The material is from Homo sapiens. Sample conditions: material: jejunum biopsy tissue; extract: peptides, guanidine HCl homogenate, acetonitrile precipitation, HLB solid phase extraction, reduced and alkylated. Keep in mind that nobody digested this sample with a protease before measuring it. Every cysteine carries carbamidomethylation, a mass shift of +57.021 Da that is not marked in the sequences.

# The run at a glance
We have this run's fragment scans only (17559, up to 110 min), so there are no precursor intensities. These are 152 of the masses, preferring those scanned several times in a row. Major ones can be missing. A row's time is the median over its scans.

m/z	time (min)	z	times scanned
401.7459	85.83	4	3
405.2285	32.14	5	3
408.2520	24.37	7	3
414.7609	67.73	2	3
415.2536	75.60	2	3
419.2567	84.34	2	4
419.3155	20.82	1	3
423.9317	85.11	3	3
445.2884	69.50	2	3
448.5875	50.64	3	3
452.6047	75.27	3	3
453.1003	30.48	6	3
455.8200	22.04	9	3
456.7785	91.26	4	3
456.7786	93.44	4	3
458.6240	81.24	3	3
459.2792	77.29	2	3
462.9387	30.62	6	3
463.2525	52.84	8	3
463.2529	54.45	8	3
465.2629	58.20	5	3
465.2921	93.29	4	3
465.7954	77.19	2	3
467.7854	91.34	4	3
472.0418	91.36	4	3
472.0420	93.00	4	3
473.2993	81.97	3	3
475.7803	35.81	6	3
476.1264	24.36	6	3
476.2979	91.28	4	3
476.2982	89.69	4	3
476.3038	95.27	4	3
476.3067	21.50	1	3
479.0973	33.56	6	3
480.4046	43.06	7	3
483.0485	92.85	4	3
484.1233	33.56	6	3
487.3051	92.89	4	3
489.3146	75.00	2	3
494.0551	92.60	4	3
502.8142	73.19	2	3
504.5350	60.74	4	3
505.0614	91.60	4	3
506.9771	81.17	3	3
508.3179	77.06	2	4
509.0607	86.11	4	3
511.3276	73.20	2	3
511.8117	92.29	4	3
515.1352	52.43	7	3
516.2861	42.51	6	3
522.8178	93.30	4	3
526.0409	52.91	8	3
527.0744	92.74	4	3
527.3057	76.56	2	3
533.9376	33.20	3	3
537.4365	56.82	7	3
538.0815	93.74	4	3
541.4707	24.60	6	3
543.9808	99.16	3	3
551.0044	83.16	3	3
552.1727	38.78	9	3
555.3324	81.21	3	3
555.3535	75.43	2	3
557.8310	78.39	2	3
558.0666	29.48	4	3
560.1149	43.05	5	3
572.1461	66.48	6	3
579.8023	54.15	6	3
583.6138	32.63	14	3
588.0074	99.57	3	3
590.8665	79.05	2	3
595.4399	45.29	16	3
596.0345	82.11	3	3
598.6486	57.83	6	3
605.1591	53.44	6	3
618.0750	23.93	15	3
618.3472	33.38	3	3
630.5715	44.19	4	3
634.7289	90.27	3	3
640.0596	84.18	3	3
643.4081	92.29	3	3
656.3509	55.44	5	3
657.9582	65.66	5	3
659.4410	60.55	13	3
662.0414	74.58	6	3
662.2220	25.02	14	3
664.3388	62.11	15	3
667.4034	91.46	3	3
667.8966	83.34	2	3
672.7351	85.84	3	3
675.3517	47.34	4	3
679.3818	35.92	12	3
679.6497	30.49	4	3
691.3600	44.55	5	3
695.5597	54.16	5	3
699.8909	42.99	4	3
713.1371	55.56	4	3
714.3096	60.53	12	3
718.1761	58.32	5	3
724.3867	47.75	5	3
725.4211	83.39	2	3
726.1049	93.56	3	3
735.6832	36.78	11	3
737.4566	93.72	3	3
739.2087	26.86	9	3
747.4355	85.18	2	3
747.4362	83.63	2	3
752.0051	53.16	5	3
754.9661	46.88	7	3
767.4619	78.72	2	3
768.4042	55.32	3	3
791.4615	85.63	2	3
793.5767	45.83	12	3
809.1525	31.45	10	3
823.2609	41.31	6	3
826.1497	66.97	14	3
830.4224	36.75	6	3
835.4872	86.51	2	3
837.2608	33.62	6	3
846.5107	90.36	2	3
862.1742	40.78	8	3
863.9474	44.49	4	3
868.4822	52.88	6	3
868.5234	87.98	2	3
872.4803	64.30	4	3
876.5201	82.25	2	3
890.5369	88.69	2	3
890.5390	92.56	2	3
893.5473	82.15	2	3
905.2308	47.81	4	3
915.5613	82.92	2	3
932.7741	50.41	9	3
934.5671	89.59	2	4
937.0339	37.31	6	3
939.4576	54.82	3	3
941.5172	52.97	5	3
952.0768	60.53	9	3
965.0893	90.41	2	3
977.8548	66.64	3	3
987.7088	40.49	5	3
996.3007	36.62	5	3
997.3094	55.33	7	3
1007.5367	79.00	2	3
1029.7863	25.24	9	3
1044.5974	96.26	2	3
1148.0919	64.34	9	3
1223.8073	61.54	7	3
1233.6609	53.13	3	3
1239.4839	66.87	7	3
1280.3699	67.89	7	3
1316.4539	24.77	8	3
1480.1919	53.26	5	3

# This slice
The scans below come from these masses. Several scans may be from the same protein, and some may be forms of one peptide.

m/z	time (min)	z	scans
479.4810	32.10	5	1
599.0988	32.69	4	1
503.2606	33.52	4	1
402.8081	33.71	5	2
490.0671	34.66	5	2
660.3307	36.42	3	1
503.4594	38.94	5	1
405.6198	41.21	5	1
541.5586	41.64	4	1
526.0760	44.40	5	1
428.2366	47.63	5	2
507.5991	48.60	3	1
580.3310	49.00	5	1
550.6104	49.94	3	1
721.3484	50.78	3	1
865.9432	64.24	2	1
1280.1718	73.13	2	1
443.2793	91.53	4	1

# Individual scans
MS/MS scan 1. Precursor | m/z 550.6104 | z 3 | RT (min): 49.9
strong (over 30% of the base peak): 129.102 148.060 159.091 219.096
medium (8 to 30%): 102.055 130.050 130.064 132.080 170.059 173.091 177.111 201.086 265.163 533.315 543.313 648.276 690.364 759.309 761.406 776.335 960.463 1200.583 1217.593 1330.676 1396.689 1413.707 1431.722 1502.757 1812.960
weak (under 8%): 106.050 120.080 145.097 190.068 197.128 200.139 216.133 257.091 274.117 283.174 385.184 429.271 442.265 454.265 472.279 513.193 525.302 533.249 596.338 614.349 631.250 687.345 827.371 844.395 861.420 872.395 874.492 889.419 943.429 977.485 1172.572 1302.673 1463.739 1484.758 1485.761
Peak identities: y1 = 148.06; y2 = 219.10; y6 = 690.36; y7 = 761.41; y13 = 1463.74; b2 = 274.12; b4 = 533.25; b5 = 648.28; b6 = 776.34; b7 = 889.42; b8 = 960.46; b10 = 1217.59; b11 = 1330.68; b12 = 1431.72; b13 = 1502.76; y1-18 = 130.05; y2-18 = 201.09; b3-17 = 385.18; b5-17 = 631.25; b6-17 = 759.31; b7-17 = 872.40; b8-17 = 943.43; b12-18 = 1413.71; b13-18 = 1484.76; a7 = 861.42; a11 = 1302.67; internal TA-28 = 145.10; internal TA = 173.09; internal AK = 200.14; internal SK = 216.13; internal LAKE = 442.27; imm(E) = 102.06; imm(W) = 159.09; b13-18 M+1 = 1485.76
Suggested sequence: WSKMDQLAKELTAE 99%
From: Chromogranin-A (CHGA, P10645)

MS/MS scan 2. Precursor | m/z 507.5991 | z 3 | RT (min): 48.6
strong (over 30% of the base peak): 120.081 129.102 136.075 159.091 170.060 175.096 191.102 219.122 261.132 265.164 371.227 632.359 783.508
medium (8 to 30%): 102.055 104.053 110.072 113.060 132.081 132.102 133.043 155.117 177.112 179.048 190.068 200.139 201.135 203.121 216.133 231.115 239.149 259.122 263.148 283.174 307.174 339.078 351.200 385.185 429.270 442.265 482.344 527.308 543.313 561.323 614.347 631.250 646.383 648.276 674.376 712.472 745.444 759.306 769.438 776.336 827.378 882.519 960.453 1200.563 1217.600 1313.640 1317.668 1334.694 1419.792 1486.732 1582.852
Relative to scan 1, the neutral mass is about 129.03 Da lighter. Recurring here: scan 1's b5, b6, b8 and b10. Moved by the same mass: that scan's y6 to 561.32 (y5 here), y7 to 632.36 (y6 here), y13 to 1334.69 (y12 here).
Peak identities: y2 = 191.10; y5 = 561.32; y6 = 632.36; y7 = 745.44; y12 = 1334.69; b5 = 648.28; b6 = 776.34; b8 = 960.45; b10 = 1217.60; y5-18 = 543.31; y6-18 = 614.35; y12-17 = 1317.67; b3-17 = 385.19; b5-17 = 631.25; b6-17 = 759.31; b10-17 = 1200.56; internal KEL = 371.23; internal LAKE = 442.27; imm(E) = 102.06; imm(M) = 104.05; imm(W) = 159.09
Suggested sequence: WSKMDQLAKELTA 99%
From: Chromogranin-A (CHGA, P10645)

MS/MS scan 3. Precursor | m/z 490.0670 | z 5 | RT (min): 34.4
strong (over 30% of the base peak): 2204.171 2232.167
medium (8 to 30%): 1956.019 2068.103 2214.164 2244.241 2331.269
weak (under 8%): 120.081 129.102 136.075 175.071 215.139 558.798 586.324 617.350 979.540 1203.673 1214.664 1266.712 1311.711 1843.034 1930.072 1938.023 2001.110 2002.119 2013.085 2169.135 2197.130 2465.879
Peak identities: y2 = 215.14; y15 = 1843.03; y16 = 1930.07; y17 = 2001.11; y19 = 2244.24; y20 = 2331.27; b17 = 1956.02; b19 = 2232.17; b17-18 = 1938.02; b19-18 = 2214.16; a2 = 175.07; a19 = 2204.17; imm(Y) = 136.08
Suggested sequence: DSSRASLTRVHRQAYARLYPV 90%
From: Large ribosomal subunit protein mL55 (MRPL55, Q7Z7F7)

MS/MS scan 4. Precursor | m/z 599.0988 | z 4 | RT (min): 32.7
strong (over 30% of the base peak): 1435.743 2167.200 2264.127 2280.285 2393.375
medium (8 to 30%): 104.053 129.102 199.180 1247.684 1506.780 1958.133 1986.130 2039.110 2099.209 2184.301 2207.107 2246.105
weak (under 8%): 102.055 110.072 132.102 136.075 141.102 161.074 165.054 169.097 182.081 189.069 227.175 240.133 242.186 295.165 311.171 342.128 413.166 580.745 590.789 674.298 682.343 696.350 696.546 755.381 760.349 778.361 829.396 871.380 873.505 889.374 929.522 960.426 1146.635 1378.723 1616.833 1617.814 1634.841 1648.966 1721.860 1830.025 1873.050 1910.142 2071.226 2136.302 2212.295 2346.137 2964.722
Peak identities: y1 = 182.08; y2 = 295.17; y14 = 1648.97; y17 = 2039.11; y18 = 2167.20; y19 = 2280.29; b2 = 227.18; b18 = 2099.21; b19 = 2212.30; a2 = 199.18; a18 = 2071.23; a19 = 2184.30; precursor = 2393.38; imm(E) = 102.06; imm(M) = 104.05; imm(Y) = 136.08
Suggested sequence: ILKNFEKLKKPRGETKGMIY 90%
From: Proteasome activator complex subunit 1 (PSME1, Q06323)
Probably mixed in: MGSNRGASQAGMTGYGRPRQIIS (4+), giving b2 = 189.07; b7 = 674.30; b10 = 960.43; y10 = 1146.64; y11 = 1247.68; y12 = 1378.72; y13 = 1435.74; y14 = 1506.78; y15 = 1634.84; y21 = 2207.11; y22 = 2264.13

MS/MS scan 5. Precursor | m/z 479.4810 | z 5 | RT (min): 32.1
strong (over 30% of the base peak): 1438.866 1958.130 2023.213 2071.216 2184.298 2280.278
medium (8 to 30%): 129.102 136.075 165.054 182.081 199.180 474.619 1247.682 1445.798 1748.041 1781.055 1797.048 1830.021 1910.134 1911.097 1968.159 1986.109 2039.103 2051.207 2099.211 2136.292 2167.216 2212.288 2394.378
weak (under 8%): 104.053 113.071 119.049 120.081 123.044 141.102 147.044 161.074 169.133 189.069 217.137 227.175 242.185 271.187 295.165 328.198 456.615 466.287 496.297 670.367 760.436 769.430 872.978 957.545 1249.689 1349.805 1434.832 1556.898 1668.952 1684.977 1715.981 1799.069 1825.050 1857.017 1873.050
The same neutral mass as scan 4, at another charge. Shared peaks include that scan's b2, b18, b19, y1, y2, y17, y18 and y19.
Peak identities: y1 = 182.08; y2 = 295.17; y17 = 2039.10; y18 = 2167.22; y19 = 2280.28; b2 = 227.18; b17 = 1968.16; b18 = 2099.21; b19 = 2212.29; b3-18^2+ = 169.13; a2 = 199.18; a18 = 2071.22; a19 = 2184.30; imm(M) = 104.05; imm(F) = 120.08; imm(Y) = 136.08
Suggested sequence: ILKNFEKLKKPRGETKGMIY 90%
From: Proteasome activator complex subunit 1 (PSME1, Q06323)

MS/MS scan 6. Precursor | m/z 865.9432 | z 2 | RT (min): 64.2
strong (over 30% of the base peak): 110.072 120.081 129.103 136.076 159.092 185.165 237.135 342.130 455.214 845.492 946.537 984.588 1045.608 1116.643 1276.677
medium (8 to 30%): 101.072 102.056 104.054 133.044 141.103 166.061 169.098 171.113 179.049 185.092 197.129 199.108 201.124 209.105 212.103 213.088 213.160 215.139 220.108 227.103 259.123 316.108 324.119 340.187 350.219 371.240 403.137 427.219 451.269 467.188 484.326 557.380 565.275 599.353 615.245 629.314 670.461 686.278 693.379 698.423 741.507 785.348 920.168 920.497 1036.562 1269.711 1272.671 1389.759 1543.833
Peak identities: y4 = 484.33; y5 = 599.35; y6 = 698.42; y7 = 845.49; y8 = 946.54; y9 = 1045.61; y10 = 1116.64; y11 = 1276.68; y12 = 1389.76; b2 = 213.09; b3 = 342.13; b4 = 455.21; b5 = 615.25; b6 = 686.28; b7 = 785.35; y2-18 = 213.16; b3-18 = 324.12; a2 = 185.09; a4 = 427.22; internal AV = 171.11; internal PV = 197.13; internal PE-28 = 199.11; internal VT = 201.12; internal PE = 227.10; internal PEL = 340.19; imm(E) = 102.06; imm(F) = 120.08; imm(C(cam)) = 133.04
Suggested sequence: DPELCAVTFVDRPVI 99%
From: Beta-galactosidase (GLB1, P16278)

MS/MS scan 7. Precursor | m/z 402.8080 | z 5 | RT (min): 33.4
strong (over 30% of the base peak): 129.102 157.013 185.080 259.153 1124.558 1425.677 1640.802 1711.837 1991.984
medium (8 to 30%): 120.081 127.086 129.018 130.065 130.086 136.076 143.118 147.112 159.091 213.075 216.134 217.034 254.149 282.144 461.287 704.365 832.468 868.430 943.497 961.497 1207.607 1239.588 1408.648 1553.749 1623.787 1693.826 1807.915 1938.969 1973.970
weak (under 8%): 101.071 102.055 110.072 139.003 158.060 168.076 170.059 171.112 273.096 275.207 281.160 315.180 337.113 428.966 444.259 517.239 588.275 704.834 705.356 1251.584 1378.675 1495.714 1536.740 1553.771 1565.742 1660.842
Peak identities: y1 = 147.11; y2 = 275.21; y3 = 461.29; y5 = 704.37; y6 = 832.47; y7 = 961.50; y8 = 1124.56; y9 = 1239.59; y10 = 1425.68; y11 = 1553.77; y12 = 1640.80; y13 = 1711.84; b13^3+ = 517.24; y1-18 = 129.10; y1-17 = 130.09; y3-17 = 444.26; y7-18 = 943.50; y10-17 = 1408.65; y10-17^2+ = 704.83; y11-17 = 1536.74; y12-17 = 1623.79; y13-18 = 1693.83; y14-17 = 1807.92; b2-18 = 168.08; b3-18 = 281.16; b3-17 = 282.14; b8-18 = 868.43; a1 = 101.07; internal GL-28 = 143.12; internal GL = 171.11; internal SK = 216.13; internal KW = 315.18; imm(E) = 102.06; imm(Y) = 136.08; imm(W) = 159.09
Suggested sequence: QGLASKWDYEKNEWKK 99%
From: Cytochrome c oxidase subunit 4 isoform 1, mitochondrial (COX4I1, P13073)

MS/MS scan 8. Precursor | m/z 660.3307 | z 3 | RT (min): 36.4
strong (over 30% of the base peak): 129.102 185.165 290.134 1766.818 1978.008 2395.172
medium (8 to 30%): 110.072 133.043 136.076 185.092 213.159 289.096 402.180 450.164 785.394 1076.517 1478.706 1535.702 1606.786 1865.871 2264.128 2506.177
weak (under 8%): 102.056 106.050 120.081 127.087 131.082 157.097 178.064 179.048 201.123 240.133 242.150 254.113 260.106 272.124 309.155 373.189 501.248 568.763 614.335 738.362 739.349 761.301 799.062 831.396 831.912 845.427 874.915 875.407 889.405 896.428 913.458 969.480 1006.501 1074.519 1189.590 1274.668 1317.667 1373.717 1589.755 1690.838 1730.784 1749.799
Peak identities: y1 = 106.05; y3 = 290.13; y4 = 450.16; y8 = 889.41; y10 = 1074.52; y14 = 1606.79; y15 = 1766.82; y16 = 1865.87; b2 = 213.16; b3 = 373.19; b4 = 501.25; b5 = 614.34; b14^2+ = 845.43; y3-18 = 272.12; y14-17 = 1589.76; y15-17 = 1749.80; y15-18^2+ = 874.92; y15-17^2+ = 875.41; a2 = 185.17; internal PS-28 = 157.10; internal PS = 185.09; internal QL = 242.15; internal VC = 260.11; internal CQ = 289.10; internal CQL = 402.18; imm(C(cam)) = 133.04; imm(Y) = 136.08
Suggested sequence: LVCQLYQGKKPDVCPSS 99%
From: Gamma-interferon-inducible lysosomal thiol reductase (IFI30, P13284)

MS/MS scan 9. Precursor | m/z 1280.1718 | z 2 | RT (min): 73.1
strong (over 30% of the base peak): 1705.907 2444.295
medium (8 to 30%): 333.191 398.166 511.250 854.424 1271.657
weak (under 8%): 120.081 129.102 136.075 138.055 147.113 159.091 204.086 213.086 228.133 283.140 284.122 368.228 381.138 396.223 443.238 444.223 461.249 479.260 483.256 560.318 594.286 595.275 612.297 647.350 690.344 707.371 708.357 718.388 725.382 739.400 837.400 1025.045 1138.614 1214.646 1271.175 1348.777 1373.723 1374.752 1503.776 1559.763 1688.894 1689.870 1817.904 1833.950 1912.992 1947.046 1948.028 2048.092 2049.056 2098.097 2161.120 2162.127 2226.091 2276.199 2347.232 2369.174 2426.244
Peak identities: y1 = 147.11; y2 = 333.19; y3 = 461.25; y4 = 560.32; y5 = 647.35; y6 = 718.39; y11 = 1348.78; y14 = 1705.91; y16 = 1948.03; y17 = 2049.06; y17^2+ = 1025.05; y19 = 2276.20; y19^2+ = 1138.61; y20 = 2347.23; y21 = 2444.30; b2 = 213.09; b3 = 284.12; b4 = 398.17; b5 = 511.25; b6 = 612.30; b7 = 725.38; b8 = 854.42; b17 = 1912.99; y1-18 = 129.10; y3-18 = 443.24; y3-17 = 444.22; y14-17 = 1688.89; y15-17 = 1817.90; b4-17 = 381.14; b6-18 = 594.29; b6-17 = 595.28; b7-18 = 707.37; b7-17 = 708.36; b8-17 = 837.40; a5 = 483.26; precursor-17^2+ = 1271.66; internal NI = 228.13; internal PAN = 283.14; internal PANI = 396.22; imm(F) = 120.08; imm(W) = 159.09
Suggested sequence: DPANITLEPMEIRTFLASVQWK 99%
From: Lysosomal alpha-mannosidase (MAN2B1, O00754)

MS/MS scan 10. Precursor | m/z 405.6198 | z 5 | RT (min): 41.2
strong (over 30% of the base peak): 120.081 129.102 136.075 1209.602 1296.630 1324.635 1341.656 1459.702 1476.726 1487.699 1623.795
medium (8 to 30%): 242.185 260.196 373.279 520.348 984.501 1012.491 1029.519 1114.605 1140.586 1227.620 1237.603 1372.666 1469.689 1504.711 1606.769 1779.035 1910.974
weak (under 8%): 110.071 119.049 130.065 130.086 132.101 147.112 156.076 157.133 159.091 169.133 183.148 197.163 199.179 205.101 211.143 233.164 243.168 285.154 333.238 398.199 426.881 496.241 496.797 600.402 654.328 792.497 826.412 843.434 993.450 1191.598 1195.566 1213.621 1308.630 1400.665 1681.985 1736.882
Peak identities: y1 = 132.10; y2 = 260.20; y3 = 373.28; y4 = 520.35; b5 = 654.33; b7 = 826.41; b8 = 1012.49; b9 = 1140.59; b10 = 1227.62; b11 = 1341.66; b12 = 1504.71; y2-18 = 242.19; y2-17 = 243.17; b10-18 = 1209.60; b11-17 = 1324.64; b12-17 = 1487.70; a8 = 984.50; a12 = 1476.73; imm(F) = 120.08; imm(Y) = 136.08; imm(W) = 159.09
Suggested sequence: PREDRATWKSNYFLKI 99%
From: Putative ribosomal protein uL10-like (RPLP0P6, Q8NHW5) (or a close relative)

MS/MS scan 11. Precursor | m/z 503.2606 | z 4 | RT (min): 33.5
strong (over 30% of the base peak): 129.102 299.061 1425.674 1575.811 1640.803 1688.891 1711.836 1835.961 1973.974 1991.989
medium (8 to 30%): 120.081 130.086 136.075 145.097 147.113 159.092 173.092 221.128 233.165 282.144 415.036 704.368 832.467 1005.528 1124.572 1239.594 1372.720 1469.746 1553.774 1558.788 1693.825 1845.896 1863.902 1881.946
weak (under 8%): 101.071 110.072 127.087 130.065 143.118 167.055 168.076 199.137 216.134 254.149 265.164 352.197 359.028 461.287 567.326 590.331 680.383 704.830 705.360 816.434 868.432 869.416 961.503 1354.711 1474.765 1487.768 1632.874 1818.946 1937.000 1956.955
Same neutral mass as scan 7, in a different charge state and at about the same time. Recurring here: scan 7's y6, y7, y8, y9, y10, y11, y12 and y13.
Peak identities: y1 = 147.11; y3 = 461.29; y4 = 590.33; y5 = 704.37; y6 = 832.47; y7 = 961.50; y8 = 1124.57; y9 = 1239.59; y10 = 1425.67; y11 = 1553.77; y12 = 1640.80; y13 = 1711.84; y15 = 1881.95; b15 = 1863.90; y1-18 = 129.10; y1-17 = 130.09; y10-17^2+ = 704.83; y13-18 = 1693.83; b2-18 = 168.08; b3-17 = 282.14; b4-18 = 352.20; b6-18 = 567.33; b8-18 = 868.43; b8-17 = 869.42; b15-18 = 1845.90; a1 = 101.07; imm(Y) = 136.08; imm(W) = 159.09
Suggested sequence: QGLASKWDYEKNEWKK 90%
From: Cytochrome c oxidase subunit 4 isoform 1, mitochondrial (COX4I1, P13073)

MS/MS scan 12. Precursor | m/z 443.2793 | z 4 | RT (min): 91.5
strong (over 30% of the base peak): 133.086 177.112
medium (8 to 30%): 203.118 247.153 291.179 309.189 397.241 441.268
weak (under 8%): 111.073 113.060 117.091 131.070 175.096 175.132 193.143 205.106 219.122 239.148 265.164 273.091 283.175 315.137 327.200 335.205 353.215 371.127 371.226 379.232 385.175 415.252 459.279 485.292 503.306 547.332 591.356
Peak identities: -
Suggested sequence: unassigned

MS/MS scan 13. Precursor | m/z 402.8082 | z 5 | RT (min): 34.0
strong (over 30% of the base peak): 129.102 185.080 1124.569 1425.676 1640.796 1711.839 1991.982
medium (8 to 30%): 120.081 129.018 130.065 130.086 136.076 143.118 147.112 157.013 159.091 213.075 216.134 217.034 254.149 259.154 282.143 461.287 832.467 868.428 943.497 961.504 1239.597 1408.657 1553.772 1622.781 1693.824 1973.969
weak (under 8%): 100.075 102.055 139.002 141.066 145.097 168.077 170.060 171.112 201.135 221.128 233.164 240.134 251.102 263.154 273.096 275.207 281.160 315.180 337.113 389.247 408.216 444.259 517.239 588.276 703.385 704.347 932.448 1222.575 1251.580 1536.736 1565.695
Same precursor as scan 7. The peaks in common include scan 7's y6, y7, y8, y9, y10, y11, y12 and y13.
Peak identities: y1 = 147.11; y2 = 275.21; y3 = 461.29; y6 = 832.47; y7 = 961.50; y8 = 1124.57; y9 = 1239.60; y10 = 1425.68; y11 = 1553.77; y12 = 1640.80; y13 = 1711.84; b15^2+ = 932.45; y1-18 = 129.10; y1-17 = 130.09; y3-17 = 444.26; y7-18 = 943.50; y9-17 = 1222.58; y10-17 = 1408.66; y11-17 = 1536.74; y12-18 = 1622.78; y13-18 = 1693.82; b2-18 = 168.08; b3-18 = 281.16; b3-17 = 282.14; b8-18 = 868.43; internal GL-28 = 143.12; internal GL = 171.11; internal SK = 216.13; internal KW = 315.18; internal SKWD = 517.24; imm(E) = 102.06; imm(Y) = 136.08; imm(W) = 159.09
Suggested sequence: QGLASKWDYEKNEWKK 99%
From: Cytochrome c oxidase subunit 4 isoform 1, mitochondrial (COX4I1, P13073)

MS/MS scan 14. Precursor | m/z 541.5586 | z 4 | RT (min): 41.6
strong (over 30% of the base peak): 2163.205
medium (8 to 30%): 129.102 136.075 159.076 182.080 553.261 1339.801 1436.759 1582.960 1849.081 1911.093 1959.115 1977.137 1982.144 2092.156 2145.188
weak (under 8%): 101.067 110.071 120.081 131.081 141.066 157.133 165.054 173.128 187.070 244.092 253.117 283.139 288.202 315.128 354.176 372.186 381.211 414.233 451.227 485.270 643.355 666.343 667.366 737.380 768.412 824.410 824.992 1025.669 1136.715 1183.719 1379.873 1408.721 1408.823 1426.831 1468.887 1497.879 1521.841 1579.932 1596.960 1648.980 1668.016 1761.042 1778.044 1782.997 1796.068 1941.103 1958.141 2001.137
Peak identities: y1 = 182.08; y2 = 253.12; y3 = 381.21; y5 = 553.26; y6 = 666.34; y7 = 737.38; y8 = 824.41; y15 = 1648.98; y15^2+ = 824.99; y17 = 1849.08; y18 = 1977.14; y19 = 2092.16; b2 = 187.07; b3 = 315.13; b12 = 1339.80; b13 = 1426.83; b14 = 1497.88; b17 = 1783.00; b18 = 1911.09; b19 = 1982.14; y18-18 = 1959.12; b13-18 = 1408.82; a2 = 159.08; precursor = 2163.21; internal DQ = 244.09; internal GDKA = 372.19; internal LGDK = 414.23; imm(Y) = 136.08
Suggested sequence: ADQSIKVRISLKSALGDKAY 99%
From: Angiotensin-converting enzyme 2 (ACE2, Q9BYF1)

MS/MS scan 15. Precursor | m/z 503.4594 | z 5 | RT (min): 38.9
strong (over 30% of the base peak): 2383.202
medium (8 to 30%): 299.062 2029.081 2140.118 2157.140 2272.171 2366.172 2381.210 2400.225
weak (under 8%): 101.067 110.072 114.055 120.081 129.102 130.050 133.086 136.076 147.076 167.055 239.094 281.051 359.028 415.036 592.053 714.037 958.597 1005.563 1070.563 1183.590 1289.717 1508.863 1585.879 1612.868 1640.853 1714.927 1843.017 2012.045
Peak identities: y7 = 958.60; y12 = 1585.88; y13 = 1714.93; y14 = 1843.02; y16 = 2029.08; y17 = 2157.14; y18 = 2272.17; y19 = 2400.23; b1 = 114.06; y16-17 = 2012.05; y17-17 = 2140.12; y17-17^2+ = 1070.56; y19-17 = 2383.20
Suggested sequence: (+42.01)-AQDQGEKENPMRELRIRKLC 90%
From: Large ribosomal subunit protein uL5 (RPL11, P62913)

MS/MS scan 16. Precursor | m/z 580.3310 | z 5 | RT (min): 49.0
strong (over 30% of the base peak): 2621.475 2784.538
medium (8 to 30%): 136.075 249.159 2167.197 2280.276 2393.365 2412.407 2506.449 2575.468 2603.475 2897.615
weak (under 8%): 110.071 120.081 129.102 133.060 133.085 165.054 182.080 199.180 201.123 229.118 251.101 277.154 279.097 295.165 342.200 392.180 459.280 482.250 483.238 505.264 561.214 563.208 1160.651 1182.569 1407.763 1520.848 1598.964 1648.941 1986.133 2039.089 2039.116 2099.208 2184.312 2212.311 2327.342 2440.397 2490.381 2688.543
Against scan 5, this peptide measures about 504.25 Da heavier. Shared peaks include that scan's y1, y2, y17, y18 and y19. Shifted by that mass: scan 5's b18 to 2603.48 (b22 here).
Peak identities: y1 = 182.08; y2 = 295.17; y12 = 1407.76; y13 = 1520.85; y14 = 1648.94; y17 = 2039.12; y18 = 2167.20; y19 = 2280.28; y20 = 2393.37; y21 = 2506.45; y22 = 2621.48; y23 = 2784.54; b2 = 277.15; b3 = 392.18; b4 = 505.26; b22 = 2603.48; a2 = 249.16; a22 = 2575.47; precursor = 2897.62; internal DI-28 = 201.12; internal DI = 229.12; internal YD-28 = 251.10; internal YD = 279.10; internal DII = 342.20; imm(F) = 120.08; imm(Y) = 136.08
Suggested sequence: LYDIILKNFEKLKKPRGETKGMIY 99%
From: Proteasome activator complex subunit 1 (PSME1, Q06323)

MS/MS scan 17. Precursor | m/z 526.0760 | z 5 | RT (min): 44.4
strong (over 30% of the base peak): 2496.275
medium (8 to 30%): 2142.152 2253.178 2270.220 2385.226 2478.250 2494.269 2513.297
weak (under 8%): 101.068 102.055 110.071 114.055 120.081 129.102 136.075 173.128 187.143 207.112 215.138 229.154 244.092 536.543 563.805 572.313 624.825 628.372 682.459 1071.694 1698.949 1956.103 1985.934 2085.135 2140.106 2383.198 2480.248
Against scan 15, this peptide measures about 113.08 Da heavier. The peaks in common include scan 15's b1. Moved by the same mass: that scan's y7 to 1071.69 (y8 here), y12 to 1698.95 (y13 here), y14 to 1956.10 (y15 here), y16 to 2142.15 (y17 here), y17 to 2270.22 (y18 here).
Peak identities: y8 = 1071.69; y13 = 1698.95; y15 = 1956.10; y16 = 2085.14; y17 = 2142.15; y18 = 2270.22; y19 = 2385.23; y20 = 2513.30; b1 = 114.06; y18-17 = 2253.18; y20-17 = 2496.28; b20-17 = 2478.25; internal QD = 244.09; imm(E) = 102.06
Suggested sequence: (+42.01)-AQDQGEKENPMRELRIRKLCL 90%
From: Large ribosomal subunit protein uL5 (RPL11, P62913)

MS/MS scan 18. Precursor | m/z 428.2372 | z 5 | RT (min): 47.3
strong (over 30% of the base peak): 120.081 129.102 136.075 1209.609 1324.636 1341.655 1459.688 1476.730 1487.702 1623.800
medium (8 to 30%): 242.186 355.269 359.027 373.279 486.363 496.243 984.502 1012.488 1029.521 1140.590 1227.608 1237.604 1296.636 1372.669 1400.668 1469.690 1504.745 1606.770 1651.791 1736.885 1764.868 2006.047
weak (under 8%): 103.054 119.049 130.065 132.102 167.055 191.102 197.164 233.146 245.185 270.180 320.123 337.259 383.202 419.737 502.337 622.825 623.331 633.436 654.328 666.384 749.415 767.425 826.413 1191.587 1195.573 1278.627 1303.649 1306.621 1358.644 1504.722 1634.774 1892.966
Compared with scan 10, the neutral mass is about 113.09 Da heavier. Shared peaks include scan 10's b5, b7, b8, b9, b10, b11, b12 and y1. Moved by the same mass: that scan's y2 to 373.28 (y3 here), y3 to 486.36 (y4 here), y4 to 633.44 (y5 here).
Peak identities: y1 = 132.10; y2 = 245.19; y3 = 373.28; y4 = 486.36; y5 = 633.44; b3 = 383.20; b5 = 654.33; b7 = 826.41; b8 = 1012.49; b9 = 1140.59; b10 = 1227.61; b11 = 1341.66; b12 = 1504.72; b13 = 1651.79; b14 = 1764.87; b15 = 1892.97; b16 = 2006.05; y3-18 = 355.27; b10-18 = 1209.61; b11-17 = 1324.64; b12-17 = 1487.70; b13-17 = 1634.77; a8 = 984.50; a12 = 1476.73; a13 = 1623.80; a14 = 1736.89; internal LK = 242.19; internal FLKI = 502.34; imm(F) = 120.08; imm(Y) = 136.08
Suggested sequence: PREDRATWKSNYFLKII 98%
From: Putative ribosomal protein uL10-like (RPLP0P6, Q8NHW5) (or a close relative)

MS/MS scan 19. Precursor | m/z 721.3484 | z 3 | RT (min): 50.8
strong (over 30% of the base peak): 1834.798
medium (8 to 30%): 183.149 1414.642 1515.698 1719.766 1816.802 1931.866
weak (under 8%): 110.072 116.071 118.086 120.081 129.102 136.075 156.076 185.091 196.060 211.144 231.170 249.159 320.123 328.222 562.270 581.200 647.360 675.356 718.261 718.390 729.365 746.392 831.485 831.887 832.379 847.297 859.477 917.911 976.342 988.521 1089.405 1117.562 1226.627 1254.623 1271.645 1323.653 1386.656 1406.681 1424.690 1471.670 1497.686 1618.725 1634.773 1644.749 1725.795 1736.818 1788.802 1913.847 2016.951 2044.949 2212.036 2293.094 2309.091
Peak identities: y1 = 118.09; y2 = 231.17; y3 = 328.22; b5 = 562.27; b6 = 675.36; b7 = 746.39; b8 = 859.48; b9 = 988.52; b10 = 1117.56; b11 = 1254.62; b12 = 1414.64; b13 = 1515.70; b14^2+ = 831.89; b16 = 1834.80; b16^2+ = 917.91; b17 = 1931.87; b18 = 2044.95; y17-17 = 2016.95; b7-17 = 729.37; b13-18 = 1497.69; b14-18 = 1644.75; b16-18 = 1816.80; b17-18 = 1913.85; a6 = 647.36; a8 = 831.49; a11 = 1226.63; a12 = 1386.66; internal PI-28 = 183.15; internal PI = 211.14; internal FGD = 320.12; imm(H) = 110.07; imm(F) = 120.08; imm(Y) = 136.08
Suggested sequence: GARYNLAIEEHCTFGDPIV 99%
From: Cathepsin Z (CTSZ, Q9UBR2)

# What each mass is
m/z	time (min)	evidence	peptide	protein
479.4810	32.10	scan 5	ILKNFEKLKKPRGETKGMIY	PSME1
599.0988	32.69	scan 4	ILKNFEKLKKPRGETKGMIY	PSME1
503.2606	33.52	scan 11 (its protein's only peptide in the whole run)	QGLASKWDYEKNEWKK	COX4I1 (rests on one peptide)
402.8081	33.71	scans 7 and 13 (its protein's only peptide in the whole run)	QGLASKWDYEKNEWKK	COX4I1 (rests on one peptide)
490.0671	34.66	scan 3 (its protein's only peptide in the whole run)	DSSRASLTRVHRQAYARLYPV	MRPL55 (rests on one peptide)
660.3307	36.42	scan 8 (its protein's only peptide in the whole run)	LVCQLYQGKKPDVCPSS	IFI30 (rests on one peptide)
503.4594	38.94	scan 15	(+42.01)-AQDQGEKENPMRELRIRKLC	RPL11
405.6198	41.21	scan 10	PREDRATWKSNYFLKI	RPLP0P6 (or a close relative)
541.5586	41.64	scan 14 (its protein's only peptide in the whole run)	ADQSIKVRISLKSALGDKAY	ACE2 (rests on one peptide)
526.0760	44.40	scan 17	(+42.01)-AQDQGEKENPMRELRIRKLCL	RPL11
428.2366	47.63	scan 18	PREDRATWKSNYFLKII	RPLP0P6 (or a close relative)
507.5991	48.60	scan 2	WSKMDQLAKELTA	CHGA
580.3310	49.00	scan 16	LYDIILKNFEKLKKPRGETKGMIY	PSME1
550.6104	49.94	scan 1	WSKMDQLAKELTAE	CHGA
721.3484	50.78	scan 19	GARYNLAIEEHCTFGDPIV	CTSZ
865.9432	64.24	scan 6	DPELCAVTFVDRPVI	GLB1
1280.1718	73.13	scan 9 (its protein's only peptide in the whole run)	DPANITLEPMEIRTFLASVQWK	MAN2B1 (rests on one peptide)
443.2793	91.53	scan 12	unassigned	-

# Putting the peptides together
- Scans 1 and 2: 2 peptides of Chromogranin-A (CHGA, P10645). These scans cover residues 342-355 of its 457 residues.
- Scans 4, 5 and 16: 2 peptides of Proteasome activator complex subunit 1 (PSME1, Q06323). These scans cover residues 226-249 of its 249 residues.
- Scans 10 and 18: 2 peptides of Putative ribosomal protein uL10-like (RPLP0P6, Q8NHW5). These scans cover residues 2-18 of its 317 residues. Each could also come from a close relative.
- Scans 15 and 17: 2 peptides of Large ribosomal subunit protein uL5 (RPL11, P62913). These scans cover residues 2-22 of its 178 residues.